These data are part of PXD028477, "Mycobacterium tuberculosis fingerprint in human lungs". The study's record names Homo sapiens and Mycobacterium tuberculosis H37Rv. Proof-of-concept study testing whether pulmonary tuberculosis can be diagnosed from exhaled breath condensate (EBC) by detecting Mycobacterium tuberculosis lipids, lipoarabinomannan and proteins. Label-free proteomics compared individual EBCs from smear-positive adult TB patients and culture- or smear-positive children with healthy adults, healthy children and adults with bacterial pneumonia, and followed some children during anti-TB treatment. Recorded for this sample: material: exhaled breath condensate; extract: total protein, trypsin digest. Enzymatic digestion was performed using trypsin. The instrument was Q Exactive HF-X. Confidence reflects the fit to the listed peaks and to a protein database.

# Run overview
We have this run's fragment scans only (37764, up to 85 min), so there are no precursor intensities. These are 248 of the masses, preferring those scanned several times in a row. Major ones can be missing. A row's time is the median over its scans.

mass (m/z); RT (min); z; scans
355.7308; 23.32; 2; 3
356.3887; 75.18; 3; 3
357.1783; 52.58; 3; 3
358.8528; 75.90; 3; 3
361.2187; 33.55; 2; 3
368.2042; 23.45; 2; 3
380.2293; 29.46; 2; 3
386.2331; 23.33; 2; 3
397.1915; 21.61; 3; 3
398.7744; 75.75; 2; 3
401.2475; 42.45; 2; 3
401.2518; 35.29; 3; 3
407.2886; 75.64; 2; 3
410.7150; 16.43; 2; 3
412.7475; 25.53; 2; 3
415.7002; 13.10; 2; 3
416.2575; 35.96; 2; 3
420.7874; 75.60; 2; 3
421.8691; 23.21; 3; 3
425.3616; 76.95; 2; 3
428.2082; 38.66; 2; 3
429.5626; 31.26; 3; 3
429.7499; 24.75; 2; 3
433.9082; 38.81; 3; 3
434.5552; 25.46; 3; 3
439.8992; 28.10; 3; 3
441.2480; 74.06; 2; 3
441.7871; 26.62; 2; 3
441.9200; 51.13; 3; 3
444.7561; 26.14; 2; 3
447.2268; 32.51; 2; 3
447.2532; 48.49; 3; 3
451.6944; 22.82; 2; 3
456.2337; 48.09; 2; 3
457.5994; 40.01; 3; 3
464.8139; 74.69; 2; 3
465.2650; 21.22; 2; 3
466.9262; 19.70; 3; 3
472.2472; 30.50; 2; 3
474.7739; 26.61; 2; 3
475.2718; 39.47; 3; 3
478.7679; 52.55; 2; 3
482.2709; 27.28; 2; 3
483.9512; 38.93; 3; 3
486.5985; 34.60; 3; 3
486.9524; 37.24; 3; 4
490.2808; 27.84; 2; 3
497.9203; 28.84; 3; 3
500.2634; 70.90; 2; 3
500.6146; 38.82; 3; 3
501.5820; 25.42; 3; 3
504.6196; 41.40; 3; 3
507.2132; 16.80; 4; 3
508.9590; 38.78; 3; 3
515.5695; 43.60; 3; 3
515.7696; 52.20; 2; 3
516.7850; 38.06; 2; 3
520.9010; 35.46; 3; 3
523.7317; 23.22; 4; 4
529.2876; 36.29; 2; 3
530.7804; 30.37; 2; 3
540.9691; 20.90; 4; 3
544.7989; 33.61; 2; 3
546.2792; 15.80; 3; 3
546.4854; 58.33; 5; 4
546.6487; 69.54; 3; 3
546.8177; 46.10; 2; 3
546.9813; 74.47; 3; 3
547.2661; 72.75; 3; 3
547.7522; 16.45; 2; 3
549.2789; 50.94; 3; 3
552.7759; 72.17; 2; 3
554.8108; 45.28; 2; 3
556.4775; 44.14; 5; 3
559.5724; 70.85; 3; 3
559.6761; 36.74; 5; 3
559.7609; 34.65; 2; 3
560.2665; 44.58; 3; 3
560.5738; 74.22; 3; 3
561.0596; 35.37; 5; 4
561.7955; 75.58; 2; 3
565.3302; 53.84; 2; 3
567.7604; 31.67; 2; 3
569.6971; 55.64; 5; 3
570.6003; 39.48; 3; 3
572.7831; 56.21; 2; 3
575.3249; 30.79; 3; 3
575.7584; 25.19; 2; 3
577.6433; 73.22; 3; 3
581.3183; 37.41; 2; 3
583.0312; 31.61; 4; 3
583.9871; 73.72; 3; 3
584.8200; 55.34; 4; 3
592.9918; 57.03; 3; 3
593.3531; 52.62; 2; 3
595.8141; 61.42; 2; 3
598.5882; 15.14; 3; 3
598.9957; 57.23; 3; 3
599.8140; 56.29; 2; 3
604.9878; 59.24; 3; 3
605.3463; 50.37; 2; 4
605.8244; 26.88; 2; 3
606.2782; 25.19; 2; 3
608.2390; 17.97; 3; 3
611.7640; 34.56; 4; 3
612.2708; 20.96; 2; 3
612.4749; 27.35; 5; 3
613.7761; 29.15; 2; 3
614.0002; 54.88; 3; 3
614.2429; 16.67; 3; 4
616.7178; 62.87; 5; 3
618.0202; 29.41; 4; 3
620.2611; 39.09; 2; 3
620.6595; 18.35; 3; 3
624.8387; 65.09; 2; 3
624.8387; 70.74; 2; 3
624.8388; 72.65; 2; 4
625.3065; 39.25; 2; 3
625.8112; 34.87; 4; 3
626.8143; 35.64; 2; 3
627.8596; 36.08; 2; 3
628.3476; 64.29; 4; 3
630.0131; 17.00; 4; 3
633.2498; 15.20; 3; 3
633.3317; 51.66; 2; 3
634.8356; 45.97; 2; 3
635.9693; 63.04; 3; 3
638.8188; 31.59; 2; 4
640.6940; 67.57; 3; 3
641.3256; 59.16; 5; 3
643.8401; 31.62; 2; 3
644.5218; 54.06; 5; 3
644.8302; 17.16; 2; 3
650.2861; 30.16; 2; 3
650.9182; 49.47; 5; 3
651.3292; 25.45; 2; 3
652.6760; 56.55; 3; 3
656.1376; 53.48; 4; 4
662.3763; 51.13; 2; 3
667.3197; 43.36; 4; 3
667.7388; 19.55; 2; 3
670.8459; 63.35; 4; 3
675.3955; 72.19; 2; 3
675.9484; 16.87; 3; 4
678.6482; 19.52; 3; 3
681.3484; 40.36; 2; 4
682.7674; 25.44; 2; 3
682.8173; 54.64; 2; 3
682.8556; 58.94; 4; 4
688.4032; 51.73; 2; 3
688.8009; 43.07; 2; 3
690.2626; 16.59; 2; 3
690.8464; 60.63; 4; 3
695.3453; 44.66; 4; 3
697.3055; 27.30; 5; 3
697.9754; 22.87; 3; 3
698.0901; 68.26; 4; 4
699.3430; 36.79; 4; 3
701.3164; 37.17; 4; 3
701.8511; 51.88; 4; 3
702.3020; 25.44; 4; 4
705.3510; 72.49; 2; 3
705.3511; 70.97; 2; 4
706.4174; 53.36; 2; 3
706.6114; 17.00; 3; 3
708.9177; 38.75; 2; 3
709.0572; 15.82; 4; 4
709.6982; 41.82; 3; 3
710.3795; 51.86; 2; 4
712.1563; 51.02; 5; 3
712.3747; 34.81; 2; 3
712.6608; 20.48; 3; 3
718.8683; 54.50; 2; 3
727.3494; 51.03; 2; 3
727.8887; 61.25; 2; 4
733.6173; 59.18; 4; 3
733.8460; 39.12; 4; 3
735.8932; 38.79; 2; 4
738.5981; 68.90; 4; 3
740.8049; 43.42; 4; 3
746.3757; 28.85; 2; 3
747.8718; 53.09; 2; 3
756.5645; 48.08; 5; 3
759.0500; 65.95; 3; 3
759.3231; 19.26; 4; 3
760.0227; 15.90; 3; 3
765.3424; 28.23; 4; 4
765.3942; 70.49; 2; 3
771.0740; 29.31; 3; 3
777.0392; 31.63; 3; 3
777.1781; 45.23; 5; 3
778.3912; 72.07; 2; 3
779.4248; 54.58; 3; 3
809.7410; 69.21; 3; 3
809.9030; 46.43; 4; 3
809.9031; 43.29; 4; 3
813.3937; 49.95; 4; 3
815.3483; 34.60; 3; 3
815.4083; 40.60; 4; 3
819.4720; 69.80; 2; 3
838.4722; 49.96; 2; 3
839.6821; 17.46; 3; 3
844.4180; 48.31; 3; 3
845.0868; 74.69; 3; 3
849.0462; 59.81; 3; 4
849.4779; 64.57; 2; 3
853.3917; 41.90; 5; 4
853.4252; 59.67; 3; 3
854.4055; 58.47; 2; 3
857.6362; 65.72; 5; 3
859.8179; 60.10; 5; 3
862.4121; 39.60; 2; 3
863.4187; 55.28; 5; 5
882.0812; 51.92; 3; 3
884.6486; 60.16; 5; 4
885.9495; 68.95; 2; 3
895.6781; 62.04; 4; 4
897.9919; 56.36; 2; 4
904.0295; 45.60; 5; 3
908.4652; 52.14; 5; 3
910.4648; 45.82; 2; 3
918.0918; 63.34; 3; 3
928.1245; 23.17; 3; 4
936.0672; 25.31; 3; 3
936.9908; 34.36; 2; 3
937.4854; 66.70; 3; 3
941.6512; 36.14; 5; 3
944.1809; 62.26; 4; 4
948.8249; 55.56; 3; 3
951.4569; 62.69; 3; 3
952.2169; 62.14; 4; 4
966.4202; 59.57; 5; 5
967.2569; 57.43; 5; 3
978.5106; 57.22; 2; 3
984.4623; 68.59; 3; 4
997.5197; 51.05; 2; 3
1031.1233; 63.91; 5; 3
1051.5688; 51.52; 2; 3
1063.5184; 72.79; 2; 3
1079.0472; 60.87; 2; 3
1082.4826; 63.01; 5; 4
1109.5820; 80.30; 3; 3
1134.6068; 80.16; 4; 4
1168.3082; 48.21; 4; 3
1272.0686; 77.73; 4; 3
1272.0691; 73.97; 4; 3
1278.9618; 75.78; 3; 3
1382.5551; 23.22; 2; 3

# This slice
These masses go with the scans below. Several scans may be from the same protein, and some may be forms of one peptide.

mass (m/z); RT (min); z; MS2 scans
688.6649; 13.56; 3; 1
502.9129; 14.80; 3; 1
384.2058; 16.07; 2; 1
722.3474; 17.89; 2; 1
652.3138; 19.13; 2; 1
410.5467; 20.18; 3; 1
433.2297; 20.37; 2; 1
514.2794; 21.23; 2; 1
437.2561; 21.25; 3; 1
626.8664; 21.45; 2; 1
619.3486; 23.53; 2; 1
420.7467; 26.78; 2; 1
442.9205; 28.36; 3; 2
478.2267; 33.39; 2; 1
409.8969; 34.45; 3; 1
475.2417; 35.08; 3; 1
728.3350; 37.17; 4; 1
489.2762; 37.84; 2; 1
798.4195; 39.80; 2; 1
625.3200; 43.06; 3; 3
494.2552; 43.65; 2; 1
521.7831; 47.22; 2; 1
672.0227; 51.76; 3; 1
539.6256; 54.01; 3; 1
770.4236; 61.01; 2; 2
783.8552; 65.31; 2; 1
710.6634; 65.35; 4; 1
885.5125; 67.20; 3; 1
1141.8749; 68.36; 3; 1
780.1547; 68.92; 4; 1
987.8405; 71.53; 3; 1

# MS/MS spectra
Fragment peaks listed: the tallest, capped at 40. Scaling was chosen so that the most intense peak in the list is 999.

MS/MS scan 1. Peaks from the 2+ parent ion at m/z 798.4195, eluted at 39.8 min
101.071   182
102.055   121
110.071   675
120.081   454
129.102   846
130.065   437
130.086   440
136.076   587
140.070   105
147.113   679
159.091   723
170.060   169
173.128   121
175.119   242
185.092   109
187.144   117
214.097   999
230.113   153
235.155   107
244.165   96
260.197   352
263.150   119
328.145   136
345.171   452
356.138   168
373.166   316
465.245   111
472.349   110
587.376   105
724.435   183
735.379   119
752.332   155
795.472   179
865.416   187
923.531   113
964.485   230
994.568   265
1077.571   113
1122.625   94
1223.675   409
Labelled peaks:
101.071 imm. Q
110.071 imm. H
129.102 y1-H2O
130.086 y1-NH3
147.113 y1
159.091 imm. W
230.113 int TQ
260.197 y2
345.171 a2
373.166 b2
465.245 int HDLV
472.349 y4
587.376 y5
724.435 y6
795.472 y7
923.531 y8
994.568 y9
1122.625 y10
1223.675 y11
Best match: WWTQAQAHDLVIK [secure]

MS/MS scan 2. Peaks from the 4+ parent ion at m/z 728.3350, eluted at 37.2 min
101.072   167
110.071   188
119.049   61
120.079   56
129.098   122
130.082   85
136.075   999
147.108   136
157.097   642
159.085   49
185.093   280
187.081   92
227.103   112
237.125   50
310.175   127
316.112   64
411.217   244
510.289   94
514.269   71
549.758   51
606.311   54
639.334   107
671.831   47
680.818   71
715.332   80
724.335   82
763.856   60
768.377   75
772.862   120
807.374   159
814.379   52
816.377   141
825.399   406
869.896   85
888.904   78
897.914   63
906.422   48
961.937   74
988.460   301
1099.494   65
Labelled peaks:
101.072 imm. Q
110.071 imm. H
136.075 imm. Y
157.097 a2
185.093 b2
227.103 int PE
310.175 y2
316.112 int GEE
510.289 y4
549.758 y9-H2O++
606.311 b12++
639.334 y5
671.831 b13++
763.856 b15-H2O++
768.377 y6
772.862 b15++
816.377 b16++
825.399 y7
888.904 b17-H2O++
897.914 b17++
961.937 b18++
988.460 y8
1099.494 y9-NH3
Best match: SPPEISHGVVAHMSDSYQYGEEVTYK [secure]

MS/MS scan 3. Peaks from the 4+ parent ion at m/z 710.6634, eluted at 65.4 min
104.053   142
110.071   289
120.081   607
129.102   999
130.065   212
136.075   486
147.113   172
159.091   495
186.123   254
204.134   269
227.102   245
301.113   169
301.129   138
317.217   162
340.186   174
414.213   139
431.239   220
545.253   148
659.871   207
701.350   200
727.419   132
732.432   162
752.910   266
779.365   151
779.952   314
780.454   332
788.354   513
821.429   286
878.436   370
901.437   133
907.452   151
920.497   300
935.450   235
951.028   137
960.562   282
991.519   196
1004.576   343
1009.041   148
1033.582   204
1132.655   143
Labelled peaks:
104.053 imm. M
110.071 imm. H
120.081 imm. F
129.102 y1-H2O
136.075 imm. Y
147.113 y1
186.123 b2
414.213 y3-NH3
431.239 y3
732.432 b14++
780.454 b15-NH3++
821.429 y6
920.497 y7
960.562 b18++
1033.582 y8
1132.655 y9
Best match: GKVVGLIQDLKPNTIMVLVNYIHFK [probable]
Likely co-fragmented peptide: HYLMWGLSSDFWGEKPNLSYIIGK (4+), giving y2 204.134, b2 301.129, y3 317.217, b4 545.253, b6 788.354, b7 901.437, y9 1004.576

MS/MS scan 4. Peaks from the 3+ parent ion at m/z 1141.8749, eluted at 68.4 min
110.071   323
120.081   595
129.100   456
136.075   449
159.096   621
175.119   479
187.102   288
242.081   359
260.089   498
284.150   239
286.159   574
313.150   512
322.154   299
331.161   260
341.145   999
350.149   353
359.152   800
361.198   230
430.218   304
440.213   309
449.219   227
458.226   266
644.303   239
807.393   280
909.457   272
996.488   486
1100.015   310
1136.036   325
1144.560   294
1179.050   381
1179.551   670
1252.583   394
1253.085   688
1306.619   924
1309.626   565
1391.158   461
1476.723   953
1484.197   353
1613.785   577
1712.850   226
Labelled peaks:
110.071 imm. H
120.081 imm. F
136.075 imm. Y
175.119 y1
260.089 b3
322.154 int WY-CO
331.161 a4
341.145 b4-H2O
350.149 int WY
359.152 b4
361.198 y2
440.213 b5-H2O
449.219 int VWY
458.226 b5
644.303 b6
807.393 y13++
909.457 y7
996.488 y8
1100.015 y19++
1179.050 y21++
1179.551 y21++ isotope
1252.583 y22++
1253.085 y22++ isotope
1306.619 y10
1476.723 y12
1613.785 y13
1712.850 y14
Best match: GDSVVWYLFSAGNEADVHGIYFSGNTYLWR [secure]

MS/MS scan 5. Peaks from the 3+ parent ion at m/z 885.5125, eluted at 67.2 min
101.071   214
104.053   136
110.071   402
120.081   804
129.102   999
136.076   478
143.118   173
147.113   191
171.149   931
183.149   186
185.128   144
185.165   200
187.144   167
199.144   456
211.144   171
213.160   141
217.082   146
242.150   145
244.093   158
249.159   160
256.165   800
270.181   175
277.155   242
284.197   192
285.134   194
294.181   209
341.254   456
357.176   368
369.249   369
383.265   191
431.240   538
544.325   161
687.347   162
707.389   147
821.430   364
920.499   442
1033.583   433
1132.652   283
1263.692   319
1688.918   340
Relative to scan 3, this peptide measures about 185.11 Da lighter. Recurring here: scan 3's y1, y3, y6, y7, y8 and y9.
Labelled peaks:
101.071 imm. Q
104.053 imm. M
110.071 imm. H
120.081 imm. F
129.102 y1-H2O
136.076 imm. Y
147.113 y1
171.149 a2
185.165 int VL-CO
199.144 b2
213.160 int VL
242.150 int IQ
244.093 int QD
256.165 b3
270.181 int VGL
277.155 y2-NH3
284.197 int GLI
285.134 int HF
294.181 y2
341.254 a4
357.176 int IQD
369.249 b4
383.265 int VGLI
431.240 y3
544.325 y4
707.389 y5
821.430 y6
920.499 y7
1033.583 y8
1132.652 y9
1263.692 y10
1688.918 y14
Best match: VVGLIQDLKPNTIMVLVNYIHFK [secure]

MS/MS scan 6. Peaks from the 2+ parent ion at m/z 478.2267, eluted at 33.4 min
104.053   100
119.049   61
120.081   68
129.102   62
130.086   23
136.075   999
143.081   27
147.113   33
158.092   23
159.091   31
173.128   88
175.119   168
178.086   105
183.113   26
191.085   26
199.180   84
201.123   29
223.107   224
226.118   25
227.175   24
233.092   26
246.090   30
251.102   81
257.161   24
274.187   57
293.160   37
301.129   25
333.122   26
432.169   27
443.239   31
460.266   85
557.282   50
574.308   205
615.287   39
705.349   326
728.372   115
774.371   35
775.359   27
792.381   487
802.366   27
Labelled peaks:
104.053 imm. M
136.075 imm. Y
158.092 y1-NH3
159.091 imm. W
175.119 y1
257.161 y2-NH3
274.187 y2
301.129 int NW
333.122 int AM(+15.99)N
443.239 y3-NH3
460.266 y3
557.282 y4-NH3
574.308 y4
775.359 y6-NH3
792.381 y6
Best match: YAM(+15.99)NWVR [secure]

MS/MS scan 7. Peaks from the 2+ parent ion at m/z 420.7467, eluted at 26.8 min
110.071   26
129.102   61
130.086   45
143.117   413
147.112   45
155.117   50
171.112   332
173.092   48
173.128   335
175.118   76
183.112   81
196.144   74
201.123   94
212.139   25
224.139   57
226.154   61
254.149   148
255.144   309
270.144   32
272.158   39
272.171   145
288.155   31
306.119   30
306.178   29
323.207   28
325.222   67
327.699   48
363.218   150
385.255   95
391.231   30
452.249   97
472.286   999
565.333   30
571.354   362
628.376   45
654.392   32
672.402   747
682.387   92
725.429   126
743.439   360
Labelled peaks:
129.102 y1-H2O
130.086 y1-NH3
143.117 a2
147.112 y1
171.112 b2
452.249 b5
565.333 b6
Best match: GLP(+15.99)APIEK [outside chance] or GLPAP(+15.99)IEK [outside chance]
Too few site-determining ions to place the modification firmly.

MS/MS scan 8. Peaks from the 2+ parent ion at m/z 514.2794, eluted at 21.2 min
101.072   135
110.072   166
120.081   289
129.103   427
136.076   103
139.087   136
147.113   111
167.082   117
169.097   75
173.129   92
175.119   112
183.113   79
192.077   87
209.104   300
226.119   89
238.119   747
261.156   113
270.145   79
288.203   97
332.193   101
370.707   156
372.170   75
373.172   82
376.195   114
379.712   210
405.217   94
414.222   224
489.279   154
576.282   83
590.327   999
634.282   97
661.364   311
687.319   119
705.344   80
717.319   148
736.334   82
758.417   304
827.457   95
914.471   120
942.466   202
Labelled peaks:
139.087 int S(-18.01)P-CO
167.082 int S(-18.01)P
169.097 int PA
173.129 a2
175.119 y1
183.113 b2-H2O
238.119 int S(-18.01)PA
270.145 b3
370.707 y7-H2O++
376.195 y3
379.712 y7++
405.217 y8-H2O++
414.222 y8++
489.279 y4
590.327 y5
661.364 y6
758.417 y7
914.471 y9
Best match: LSS(-18.01)PATLNSR [favoured] or LS(-18.01)SPATLNSR [outside chance]
Too few site-determining ions to place the modification firmly.

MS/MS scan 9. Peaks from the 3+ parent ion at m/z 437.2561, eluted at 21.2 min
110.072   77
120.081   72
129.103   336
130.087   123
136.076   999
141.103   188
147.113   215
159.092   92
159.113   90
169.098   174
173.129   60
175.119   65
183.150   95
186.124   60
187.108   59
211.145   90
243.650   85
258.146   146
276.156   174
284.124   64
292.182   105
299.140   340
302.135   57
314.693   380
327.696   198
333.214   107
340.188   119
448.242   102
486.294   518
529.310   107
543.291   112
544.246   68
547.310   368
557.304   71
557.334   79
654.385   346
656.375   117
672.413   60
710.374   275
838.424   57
Labelled peaks:
129.103 y1-H2O
130.087 y1-NH3
147.113 y1
159.113 a2
169.098 b2-H2O
187.108 b2
243.650 y4++
258.146 y2-H2O
276.156 y2
284.124 b3-NH3
327.696 y6++
340.188 int PIE
486.294 y4
543.291 b5
557.334 y5
654.385 y6
656.375 b6
Best match: VSNK(+57.02)GLPAPIEK [favoured]

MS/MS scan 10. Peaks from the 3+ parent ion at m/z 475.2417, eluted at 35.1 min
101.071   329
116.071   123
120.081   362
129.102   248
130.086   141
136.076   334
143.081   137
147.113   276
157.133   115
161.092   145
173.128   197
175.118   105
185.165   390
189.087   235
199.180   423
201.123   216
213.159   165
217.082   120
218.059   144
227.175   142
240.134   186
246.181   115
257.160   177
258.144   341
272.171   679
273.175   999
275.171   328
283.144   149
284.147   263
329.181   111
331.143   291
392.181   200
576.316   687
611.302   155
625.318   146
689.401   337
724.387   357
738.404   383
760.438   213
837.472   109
Labelled peaks:
129.102 y1-H2O
130.086 y1-NH3
147.113 y1
161.092 a2
189.087 b2
246.181 y2
331.143 int LGC(+57.02)
576.316 y5
689.401 y6
760.438 y7
Best match: STSESTAALGC(+57.02)LVK [probable]

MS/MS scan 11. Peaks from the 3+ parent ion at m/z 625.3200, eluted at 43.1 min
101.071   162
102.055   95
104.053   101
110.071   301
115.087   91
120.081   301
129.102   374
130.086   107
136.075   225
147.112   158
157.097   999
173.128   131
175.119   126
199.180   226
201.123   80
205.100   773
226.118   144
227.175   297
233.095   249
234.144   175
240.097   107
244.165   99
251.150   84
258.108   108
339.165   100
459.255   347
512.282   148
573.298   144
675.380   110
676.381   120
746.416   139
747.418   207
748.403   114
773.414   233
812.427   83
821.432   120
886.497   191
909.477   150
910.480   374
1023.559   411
Labelled peaks:
101.071 imm. Q
102.055 imm. E
104.053 imm. M
110.071 imm. H
120.081 imm. F
129.102 y1-H2O
130.086 y1-NH3
147.112 y1
173.128 int TV-CO
201.123 int TV
205.100 a2
226.118 int PQ
233.095 b2
234.144 y2
240.097 int EQ-H2O
251.150 int IH
258.108 int EQ
459.255 y4
512.282 y9++
573.298 y5
748.403 y13-NH3++
773.414 y7
812.427 y14-H2O++
821.432 y14++
886.497 y8
1023.559 y9
Best match: TMEQFTIHLTVNPQSK [secure]

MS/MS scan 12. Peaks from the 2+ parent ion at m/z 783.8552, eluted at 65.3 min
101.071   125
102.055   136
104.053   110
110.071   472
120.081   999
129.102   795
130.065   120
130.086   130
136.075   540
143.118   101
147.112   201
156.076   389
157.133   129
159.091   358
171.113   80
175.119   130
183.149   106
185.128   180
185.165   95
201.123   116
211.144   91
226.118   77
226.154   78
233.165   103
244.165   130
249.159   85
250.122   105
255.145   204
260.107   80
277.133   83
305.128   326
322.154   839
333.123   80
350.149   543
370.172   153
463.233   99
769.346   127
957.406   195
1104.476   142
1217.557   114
Labelled peaks:
102.055 imm. E
104.053 imm. M
110.071 imm. H
120.081 imm. F
136.075 imm. Y
156.076 y1
159.091 imm. W
255.145 y2
322.154 a2
350.149 b2
370.172 y3
463.233 b3
769.346 y7
957.406 y9
1104.476 y10
1217.557 y11
Best match: WYLFGMGNEVDVH [secure]

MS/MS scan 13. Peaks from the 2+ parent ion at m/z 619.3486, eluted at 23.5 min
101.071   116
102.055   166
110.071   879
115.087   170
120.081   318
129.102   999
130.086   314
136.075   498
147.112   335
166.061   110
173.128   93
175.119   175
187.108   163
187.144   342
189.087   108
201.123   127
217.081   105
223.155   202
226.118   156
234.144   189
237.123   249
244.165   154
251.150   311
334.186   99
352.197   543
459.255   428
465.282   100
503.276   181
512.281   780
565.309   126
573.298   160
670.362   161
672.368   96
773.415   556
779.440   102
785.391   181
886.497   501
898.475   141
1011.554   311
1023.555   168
Against scan 11, the neutral mass is about 636.26 Da lighter. The peaks in common include that scan's y1, y2, y4, y5, y7, y8, y9 and y9++.
Labelled peaks:
101.071 imm. Q
110.071 imm. H
129.102 y1-H2O
130.086 y1-NH3
147.112 y1
173.128 int TV-CO
187.144 a2
201.123 int TV
223.155 int IH-CO
226.118 int PQ
234.144 y2
251.150 int IH
334.186 b3-H2O
352.197 b3
459.255 y4
465.282 b4
503.276 y9-H2O++
512.281 y9++
573.298 y5
672.368 y6
773.415 y7
779.440 b7
886.497 y8
1023.555 y9
Best match: TIHLTVNPQSK [secure]

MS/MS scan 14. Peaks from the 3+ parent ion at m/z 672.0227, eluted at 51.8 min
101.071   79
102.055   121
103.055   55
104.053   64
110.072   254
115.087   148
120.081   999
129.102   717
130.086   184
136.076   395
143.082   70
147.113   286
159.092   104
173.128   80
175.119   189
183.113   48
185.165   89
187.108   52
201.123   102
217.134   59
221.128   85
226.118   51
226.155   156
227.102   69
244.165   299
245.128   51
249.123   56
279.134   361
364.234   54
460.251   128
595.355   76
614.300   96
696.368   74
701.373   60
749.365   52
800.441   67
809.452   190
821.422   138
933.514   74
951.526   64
Labelled peaks:
102.055 imm. E
110.072 imm. H
120.081 imm. F
136.076 imm. Y
175.119 y1
217.134 a2
245.128 b2
696.368 b6
701.373 y5
800.441 y6
809.452 b7
821.422 y14++
Best match: FPKPPEIANGYVEHLFR [probable]

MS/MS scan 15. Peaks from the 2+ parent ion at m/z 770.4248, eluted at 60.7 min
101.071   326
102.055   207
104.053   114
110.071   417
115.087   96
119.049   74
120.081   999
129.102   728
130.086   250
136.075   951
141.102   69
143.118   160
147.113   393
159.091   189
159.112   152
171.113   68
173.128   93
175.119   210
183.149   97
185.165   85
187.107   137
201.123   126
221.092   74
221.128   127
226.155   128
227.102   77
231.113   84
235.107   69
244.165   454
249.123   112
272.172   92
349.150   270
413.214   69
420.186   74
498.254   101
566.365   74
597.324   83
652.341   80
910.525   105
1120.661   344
Labelled peaks:
101.071 imm. Q
129.102 y1-H2O
130.086 y1-NH3
136.075 imm. Y
147.113 y1
221.092 b2
349.150 b3
420.186 b4
498.254 y4
597.324 y5
910.525 y8
1120.661 y10
Best match: YGQAPLSLLVSYTK [secure]

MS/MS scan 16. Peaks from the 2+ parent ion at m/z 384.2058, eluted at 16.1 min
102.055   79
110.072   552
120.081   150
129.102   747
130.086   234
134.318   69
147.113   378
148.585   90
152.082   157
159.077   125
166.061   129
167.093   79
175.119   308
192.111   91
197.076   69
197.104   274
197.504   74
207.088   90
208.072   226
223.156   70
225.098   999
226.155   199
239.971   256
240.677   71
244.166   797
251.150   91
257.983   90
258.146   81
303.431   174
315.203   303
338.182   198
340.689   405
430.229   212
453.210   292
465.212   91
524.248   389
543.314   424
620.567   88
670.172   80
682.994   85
Labelled peaks:
110.072 imm. H
129.102 y1-H2O
130.086 y1-NH3
147.113 y1
197.104 a2
207.088 b2-H2O
223.156 int HI-CO
225.098 b2
226.155 y2-H2O
244.166 y2
251.150 int HI
315.203 y3
338.182 b3
340.689 y6++
430.229 y4
453.210 b4
524.248 b5
543.314 y5
Best match: SHIDAPK [secure]

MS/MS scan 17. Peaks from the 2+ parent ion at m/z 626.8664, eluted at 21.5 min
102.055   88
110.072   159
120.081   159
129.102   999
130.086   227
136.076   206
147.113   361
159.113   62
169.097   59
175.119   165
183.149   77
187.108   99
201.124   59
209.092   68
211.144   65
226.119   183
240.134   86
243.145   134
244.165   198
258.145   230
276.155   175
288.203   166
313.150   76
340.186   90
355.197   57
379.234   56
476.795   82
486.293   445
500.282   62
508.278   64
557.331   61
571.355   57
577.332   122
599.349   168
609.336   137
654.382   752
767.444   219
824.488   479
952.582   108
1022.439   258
Labelled peaks:
102.055 imm. E
129.102 y1-H2O
130.086 y1-NH3
147.113 y1
159.113 a2
169.097 b2-H2O
183.149 int LP-CO
187.108 b2
211.144 int LP
243.145 int NK
258.145 y2-H2O
276.155 y2
340.186 int PIE
379.234 int LPAP
476.795 y9++
486.293 y4
508.278 int PAPIE
557.331 y5
571.355 a6
577.332 y11++
599.349 b6
654.382 y6
767.444 b8
824.488 y8
952.582 y9
Best match: VSNKGLPAPIEK [secure]

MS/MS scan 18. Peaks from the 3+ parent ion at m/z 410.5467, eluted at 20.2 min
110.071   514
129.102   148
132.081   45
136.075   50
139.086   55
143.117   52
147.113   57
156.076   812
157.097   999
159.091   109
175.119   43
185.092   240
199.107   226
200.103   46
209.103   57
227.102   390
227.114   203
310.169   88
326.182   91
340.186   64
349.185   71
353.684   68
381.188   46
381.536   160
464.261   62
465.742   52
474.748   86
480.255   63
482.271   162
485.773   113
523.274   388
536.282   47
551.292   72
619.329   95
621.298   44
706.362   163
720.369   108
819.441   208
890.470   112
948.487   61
Labelled peaks:
110.071 imm. H
156.076 y1
157.097 a2
185.092 b2
199.107 int PE-CO
209.103 y2-H2O
227.102 int PE
227.114 y2
310.169 y6++
326.182 y3
340.186 int PEI
349.185 y10+++
353.684 y7++
381.188 int SHGV
381.536 y11+++
465.742 y9-H2O++
474.748 y9++
482.271 y5
523.274 y10++
619.329 y6
621.298 int PEISHG
706.362 y7
819.441 y8
948.487 y9
Best match: SPPEISHGVVAH [secure]

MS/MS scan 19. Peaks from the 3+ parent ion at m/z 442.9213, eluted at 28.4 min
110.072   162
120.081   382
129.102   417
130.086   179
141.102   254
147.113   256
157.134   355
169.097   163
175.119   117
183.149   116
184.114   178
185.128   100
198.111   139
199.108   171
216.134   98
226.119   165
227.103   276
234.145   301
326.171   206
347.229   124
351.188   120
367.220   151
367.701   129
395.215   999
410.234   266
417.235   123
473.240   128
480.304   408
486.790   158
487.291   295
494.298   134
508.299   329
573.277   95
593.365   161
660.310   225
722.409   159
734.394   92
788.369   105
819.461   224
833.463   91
Labelled peaks:
110.072 imm. H
120.081 imm. F
129.102 y1-H2O
130.086 y1-NH3
147.113 y1
198.111 b3++
199.108 int PE-CO
216.134 y2-H2O
227.103 int PE
234.145 y2
326.171 int PEV
347.229 y3
367.220 a3
367.701 b6++
395.215 b3
410.234 y7++
417.235 b7++
473.240 int PEVF
480.304 a4
494.298 y4
508.299 b4
593.365 y5
722.409 y6
734.394 b6
819.461 y7
833.463 b7
Best match: RTHLPEVFLSK [secure]

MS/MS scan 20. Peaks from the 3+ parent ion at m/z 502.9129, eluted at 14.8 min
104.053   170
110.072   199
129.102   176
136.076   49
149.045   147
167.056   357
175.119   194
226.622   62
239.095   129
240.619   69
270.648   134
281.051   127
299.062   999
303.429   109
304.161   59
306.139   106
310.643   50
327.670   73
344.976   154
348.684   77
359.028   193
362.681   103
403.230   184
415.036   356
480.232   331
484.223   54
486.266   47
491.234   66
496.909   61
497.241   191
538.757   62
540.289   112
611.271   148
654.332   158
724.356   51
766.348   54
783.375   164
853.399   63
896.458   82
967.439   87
Labelled peaks:
104.053 imm. M
110.072 imm. H
175.119 y1
240.619 b4++
270.648 y4++
304.161 y2
306.139 b5++
327.670 y5++
362.681 b6++
403.230 y3
480.232 b4
484.223 b8++
496.909 parent-H2O+++
497.241 parent-NH3+++
540.289 y4
611.271 b5
654.332 y5
724.356 b6
766.348 y6-NH3
783.375 y6
853.399 b7
896.458 y7
967.439 b8
Best match: ERGHMLENHVER [secure]

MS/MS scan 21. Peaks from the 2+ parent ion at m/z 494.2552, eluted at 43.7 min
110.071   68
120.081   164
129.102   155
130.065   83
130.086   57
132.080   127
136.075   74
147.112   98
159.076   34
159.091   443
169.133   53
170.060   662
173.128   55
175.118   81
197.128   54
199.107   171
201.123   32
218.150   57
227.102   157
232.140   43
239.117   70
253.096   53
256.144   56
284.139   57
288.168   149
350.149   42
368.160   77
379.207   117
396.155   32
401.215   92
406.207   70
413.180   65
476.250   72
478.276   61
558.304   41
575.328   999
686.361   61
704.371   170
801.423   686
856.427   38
Labelled peaks:
120.081 imm. F
159.091 imm. W
169.133 int PV-CO
175.118 y1
197.128 int PV
199.107 int PE-CO
227.102 int PE
232.140 y2
256.144 a2
284.139 b2
288.168 y5++
379.207 y3
401.215 y7++
413.180 b3
478.276 y4
558.304 y5-NH3
575.328 y5
686.361 y6-H2O
704.371 y6
801.423 y7
Best match: WPEPVFGR [secure]

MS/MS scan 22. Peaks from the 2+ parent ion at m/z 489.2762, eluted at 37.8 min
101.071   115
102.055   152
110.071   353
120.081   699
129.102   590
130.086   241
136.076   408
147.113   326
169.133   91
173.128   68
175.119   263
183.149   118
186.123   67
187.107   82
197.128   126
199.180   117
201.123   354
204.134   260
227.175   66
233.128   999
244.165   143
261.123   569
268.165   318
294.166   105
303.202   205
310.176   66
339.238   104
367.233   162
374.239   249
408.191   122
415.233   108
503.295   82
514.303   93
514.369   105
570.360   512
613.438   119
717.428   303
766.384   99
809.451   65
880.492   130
Labelled peaks:
120.081 imm. F
129.102 y1-H2O
130.086 y1-NH3
136.076 imm. Y
147.113 y1
169.133 int PV-CO
186.123 y2-H2O
187.107 y2-NH3
197.128 int PV
204.134 y2
233.128 a2
261.123 b2
268.165 int PVA
303.202 y3
367.233 int PVAV
374.239 y4
408.191 b3
415.233 int FPVA
570.360 y6
717.428 y7
880.492 y8
Best match: PYFPVAVGK [secure]

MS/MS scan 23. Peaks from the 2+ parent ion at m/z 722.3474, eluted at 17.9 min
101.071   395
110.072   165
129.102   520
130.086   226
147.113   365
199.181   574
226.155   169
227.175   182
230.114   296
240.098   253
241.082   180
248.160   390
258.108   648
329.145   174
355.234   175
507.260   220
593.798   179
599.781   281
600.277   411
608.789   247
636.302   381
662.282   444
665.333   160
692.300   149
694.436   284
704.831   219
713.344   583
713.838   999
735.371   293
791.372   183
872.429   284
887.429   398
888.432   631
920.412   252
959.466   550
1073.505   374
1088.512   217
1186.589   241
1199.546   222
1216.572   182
Labelled peaks:
101.071 a1
110.072 imm. H
129.102 y1-H2O
130.086 y1-NH3
147.113 y1
230.114 a2
240.098 b2-H2O
241.082 b2-NH3
248.160 y2
258.108 b2
507.260 y4
593.798 y10++
636.302 y5
692.300 b6-NH3
713.344 parent-H2O++
713.838 parent-NH3++
735.371 y6
791.372 b7-NH3
872.429 y7
920.412 b8-NH3
959.466 y8
1073.505 y9
1186.589 y10
Best match: QEINSHVEMQTK [secure]

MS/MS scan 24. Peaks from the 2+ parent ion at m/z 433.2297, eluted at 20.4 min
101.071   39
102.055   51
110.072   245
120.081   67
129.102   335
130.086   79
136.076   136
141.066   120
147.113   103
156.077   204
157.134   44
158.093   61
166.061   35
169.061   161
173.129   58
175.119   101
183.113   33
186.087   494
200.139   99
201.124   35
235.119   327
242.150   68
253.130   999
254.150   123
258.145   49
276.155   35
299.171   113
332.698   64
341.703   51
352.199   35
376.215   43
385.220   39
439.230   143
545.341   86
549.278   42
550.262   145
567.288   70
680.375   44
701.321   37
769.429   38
Labelled peaks:
101.071 imm. Q
110.072 imm. H
156.077 y1
158.093 a2
169.061 b2-NH3
186.087 b2
235.119 y2-H2O
242.150 int LQ
253.130 y2
299.171 b3
352.199 y3
439.230 y4
549.278 y5-H2O
550.262 y5-NH3
567.288 y5
680.375 y6
Best match: ANLQSVPH [secure]

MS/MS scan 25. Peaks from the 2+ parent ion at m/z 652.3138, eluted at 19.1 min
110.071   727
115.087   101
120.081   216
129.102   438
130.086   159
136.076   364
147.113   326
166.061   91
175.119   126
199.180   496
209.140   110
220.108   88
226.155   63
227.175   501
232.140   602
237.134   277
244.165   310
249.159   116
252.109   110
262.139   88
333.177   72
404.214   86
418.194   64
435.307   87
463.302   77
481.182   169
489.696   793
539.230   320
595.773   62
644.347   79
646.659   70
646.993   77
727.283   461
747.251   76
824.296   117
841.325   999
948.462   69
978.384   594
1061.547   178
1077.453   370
Labelled peaks:
110.071 imm. H
136.076 imm. Y
175.119 y1
199.180 a2
209.140 int VH-CO
227.175 b2
232.140 y2
237.134 int VH
252.109 int HN
435.307 a4
463.302 b4
481.182 y8-NH3++
489.696 y8++
539.230 y9++
595.773 y10++
727.283 y6
824.296 y7-NH3
841.325 y7
978.384 y8
1077.453 y9
Best match: LIVHNGYC(+57.02)DGR [secure]

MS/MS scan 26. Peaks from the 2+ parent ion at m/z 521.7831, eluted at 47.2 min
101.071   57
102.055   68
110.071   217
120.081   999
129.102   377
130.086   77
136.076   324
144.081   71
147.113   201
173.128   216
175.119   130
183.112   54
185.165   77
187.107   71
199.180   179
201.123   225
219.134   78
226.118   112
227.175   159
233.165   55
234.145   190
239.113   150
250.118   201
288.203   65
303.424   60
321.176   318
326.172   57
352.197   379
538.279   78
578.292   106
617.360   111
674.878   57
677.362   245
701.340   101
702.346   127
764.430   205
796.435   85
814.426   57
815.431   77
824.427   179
Labelled peaks:
102.055 imm. E
110.071 imm. H
120.081 imm. F
201.123 y2-H2O
219.134 y2
239.113 b2
326.172 int PEV
352.197 b3
578.292 b5
677.362 b6
796.435 a7
824.427 b7
Best match: THLPEVFLS [secure]

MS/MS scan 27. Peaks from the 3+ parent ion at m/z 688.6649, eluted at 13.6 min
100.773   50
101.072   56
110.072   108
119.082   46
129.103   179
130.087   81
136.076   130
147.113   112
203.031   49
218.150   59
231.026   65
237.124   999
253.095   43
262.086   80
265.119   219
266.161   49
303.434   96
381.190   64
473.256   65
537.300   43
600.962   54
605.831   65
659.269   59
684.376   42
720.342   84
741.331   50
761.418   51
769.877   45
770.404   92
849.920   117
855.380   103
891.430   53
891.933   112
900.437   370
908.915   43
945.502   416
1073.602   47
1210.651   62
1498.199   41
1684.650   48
Labelled peaks:
110.072 imm. H
129.103 y1-H2O
130.087 y1-NH3
136.076 imm. Y
147.113 y1
237.124 a2
253.095 int DH
262.086 int TC(+57.02)
265.119 b2
266.161 int HK
381.190 int DHK
473.256 y8++
537.300 y9++
605.831 y10++
761.418 y6
849.920 y14++
891.430 y15-H2O++
891.933 y15-NH3++
900.437 y15++
945.502 y8
1073.602 y9
1210.651 y10
Best match: TYTC(+57.02)NVDHKPSNTK(+57.02)VDK [outside chance]

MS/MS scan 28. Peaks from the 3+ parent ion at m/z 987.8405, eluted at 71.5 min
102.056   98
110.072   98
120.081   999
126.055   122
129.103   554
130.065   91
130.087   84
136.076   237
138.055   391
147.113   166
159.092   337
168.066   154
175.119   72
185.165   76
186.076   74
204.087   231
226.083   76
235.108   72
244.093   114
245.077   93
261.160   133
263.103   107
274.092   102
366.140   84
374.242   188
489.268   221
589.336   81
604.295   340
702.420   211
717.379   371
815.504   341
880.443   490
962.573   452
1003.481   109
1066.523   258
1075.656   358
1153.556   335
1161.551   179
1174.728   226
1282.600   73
Labelled peaks:
102.056 imm. E
120.081 imm. F
129.103 y1-H2O
130.087 y1-NH3
136.076 imm. Y
147.113 y1
159.092 imm. W
226.083 int EN-H2O
235.108 int FD-CO
244.093 int EN
245.077 int DE
261.160 int LF
263.103 int FD
374.242 y3
489.268 y4
589.336 b5
604.295 y5
702.420 b6
717.379 y6
815.504 b7
880.443 y7
962.573 b8
1066.523 y8
1075.656 b9
1153.556 y9
1174.728 b10
1282.600 y10
Best match: KLEFALLFLVFDENESWYLDDNIK [secure]

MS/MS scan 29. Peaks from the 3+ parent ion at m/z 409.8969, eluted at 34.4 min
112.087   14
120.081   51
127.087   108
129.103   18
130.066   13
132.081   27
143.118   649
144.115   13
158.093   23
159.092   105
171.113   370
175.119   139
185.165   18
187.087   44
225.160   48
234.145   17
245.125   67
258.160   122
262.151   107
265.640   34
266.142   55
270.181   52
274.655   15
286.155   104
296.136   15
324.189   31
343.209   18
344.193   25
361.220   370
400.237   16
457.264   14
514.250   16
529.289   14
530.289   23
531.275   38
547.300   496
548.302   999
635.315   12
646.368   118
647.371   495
Labelled peaks: -
Best match: no reliable match

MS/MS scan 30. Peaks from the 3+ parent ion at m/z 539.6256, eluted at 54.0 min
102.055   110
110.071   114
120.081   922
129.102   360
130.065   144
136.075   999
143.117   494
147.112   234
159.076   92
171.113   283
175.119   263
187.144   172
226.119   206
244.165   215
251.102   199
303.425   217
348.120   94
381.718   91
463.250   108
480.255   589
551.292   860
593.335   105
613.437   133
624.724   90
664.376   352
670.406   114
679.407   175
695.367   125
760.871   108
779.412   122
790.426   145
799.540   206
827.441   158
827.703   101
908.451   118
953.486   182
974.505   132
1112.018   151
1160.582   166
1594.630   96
Labelled peaks:
120.081 imm. F
136.075 imm. Y
143.117 a1
159.076 int TG
171.113 b1
175.119 y1
244.165 a2
480.255 y4
551.292 y5
664.376 y6
790.426 b6
827.441 y7
953.486 b7
974.505 y8
1160.582 y9
Best match: (+57.02)-ITGKWFYIASAFR [uncertain] or ITGK(+57.02)WFYIASAFR [uncertain]
Too few site-determining ions to place the modification firmly.

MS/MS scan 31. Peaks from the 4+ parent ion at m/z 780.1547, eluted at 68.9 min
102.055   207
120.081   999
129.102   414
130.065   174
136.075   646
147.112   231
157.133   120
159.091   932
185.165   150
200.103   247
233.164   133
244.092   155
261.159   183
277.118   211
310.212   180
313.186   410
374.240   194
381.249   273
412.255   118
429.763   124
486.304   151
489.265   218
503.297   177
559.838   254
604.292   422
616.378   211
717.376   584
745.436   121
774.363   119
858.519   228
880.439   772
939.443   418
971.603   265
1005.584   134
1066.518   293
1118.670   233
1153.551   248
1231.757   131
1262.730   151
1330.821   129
Against scan 28, the neutral mass is about 156.09 Da heavier. The peaks in common include scan 28's y1, y3, y4, y5, y6, y7, y8 and y9. Shifted by that mass: scan 28's b5 to 745.436 (b6 here), b6 to 858.519 (b7 here), b7 to 971.603 (b8 here), b8 to 1118.670 (b9 here), b9 to 1231.757 (b10 here).
Labelled peaks:
102.055 imm. E
120.081 imm. F
129.102 y1-H2O
136.075 imm. Y
147.112 y1
159.091 imm. W
233.164 int LF-CO
244.092 int EN
261.159 int LF
277.118 int EF
374.240 y3
429.763 b7++
486.304 b8++
489.265 y4
559.838 b9++
604.292 y5
616.378 b10++
717.376 y6
745.436 b6
858.519 b7
880.439 y7
971.603 b8
1066.518 y8
1118.670 b9
1153.551 y9
1231.757 b10
1330.821 b11
Best match: RKLEFALLFLVFDENESWYLDDNIK [secure]

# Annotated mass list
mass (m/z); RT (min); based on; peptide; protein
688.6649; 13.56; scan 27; TYTC(+57.02)NVDHKPSNTK(+57.02)VDK (only a guess); IGHG2 (or a close relative), if the peptide is right
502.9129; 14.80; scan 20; ERGHMLENHVER; ITIH1
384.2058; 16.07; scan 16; SHIDAPK; CP (or a close relative)
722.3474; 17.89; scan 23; QEINSHVEMQTK; SERPINA7
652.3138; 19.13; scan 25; LIVHNGYC(+57.02)DGR; RBP4
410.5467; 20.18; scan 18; SPPEISHGVVAH; CFH
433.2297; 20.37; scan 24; ANLQSVPH; APOL1
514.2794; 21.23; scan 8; LSS(-18.01)PATLNSR (site uncertain); Trypsin (P00761) of Sus scrofa, a contaminant
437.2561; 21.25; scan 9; VSNK(+57.02)GLPAPIEK (uncertain); IGHG2, if the peptide is right
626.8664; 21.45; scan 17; VSNKGLPAPIEK; IGHG2
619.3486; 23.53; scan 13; TIHLTVNPQSK; ITIH1
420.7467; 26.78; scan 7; GLP(+15.99)APIEK (only a guess); IGHG2 (or a close relative), if the peptide is right
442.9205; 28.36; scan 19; RTHLPEVFLSK; GC
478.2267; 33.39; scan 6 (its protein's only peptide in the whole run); YAM(+15.99)NWVR; IGHV7-4-1 (rests on one peptide)
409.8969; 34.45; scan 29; no label; -
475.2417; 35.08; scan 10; STSESTAALGC(+57.02)LVK; IGHG2 (or a close relative)
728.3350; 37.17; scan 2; SPPEISHGVVAHMSDSYQYGEEVTYK; CFH
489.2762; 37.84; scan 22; PYFPVAVGK; CFH (or a close relative)
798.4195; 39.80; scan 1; WWTQAQAHDLVIK; APOL1
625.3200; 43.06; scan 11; TMEQFTIHLTVNPQSK; ITIH1
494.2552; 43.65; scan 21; WPEPVFGR; MASP2
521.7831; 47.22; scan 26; THLPEVFLS; GC
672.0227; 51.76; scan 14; FPKPPEIANGYVEHLFR; HPR
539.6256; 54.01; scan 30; (+57.02)-ITGKWFYIASAFR (site uncertain); ORM1 (or a close relative)
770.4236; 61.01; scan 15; YGQAPLSLLVSYTK; GC
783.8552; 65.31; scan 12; WYLFGMGNEVDVH; CP
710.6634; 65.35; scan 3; GKVVGLIQDLKPNTIMVLVNYIHFK; SERPINA7
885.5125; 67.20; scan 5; VVGLIQDLKPNTIMVLVNYIHFK; SERPINA7
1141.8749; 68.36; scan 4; GDSVVWYLFSAGNEADVHGIYFSGNTYLWR; CP
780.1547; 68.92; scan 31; RKLEFALLFLVFDENESWYLDDNIK; CP
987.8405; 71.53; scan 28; KLEFALLFLVFDENESWYLDDNIK; CP

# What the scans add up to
- Scans 1 and 24: 2 peptides of Apolipoprotein L1 (APOL1, O14791). These scans cover residues 234-246 and 291-298 of its 398 residues.
- Scans 2, 18 and 22: 3 peptides of Complement factor H (CFH, P08603). These scans cover residues 343-351 and 933-958 of its 1231 residues. 1 of the peptides could also come from a close relative.
- Scans 3, 5 and 23: 3 peptides of Thyroxine-binding globulin (SERPINA7, P05543). These scans cover residues 171-207 of its 415 residues.
- Scans 4, 12, 16, 28 and 31: 5 peptides of Ceruloplasmin (CP, P00450). These scans cover residues 181-187, 283-295, 639-668 and 912-936 of its 1065 residues. 1 of the peptides could also come from a close relative.
- Scans 10 and 17: 2 peptides of Immunoglobulin heavy constant gamma 2 (IGHG2, P01859). These scans cover residues 17-30 and 202-213 of its 395 residues. 1 of the peptides could also come from a close relative. Scans 7, 9 and 27 may belong here too.
- Scans 11, 13 and 20: 3 peptides of Inter-alpha-trypsin inhibitor heavy chain H1 (ITIH1, P19827). These scans cover residues 142-157 and 553-564 of its 911 residues.
- Scans 15, 19 and 26: 3 peptides of Vitamin D-binding protein (GC, P02774). These scans cover residues 167-180 and 353-363 of its 474 residues.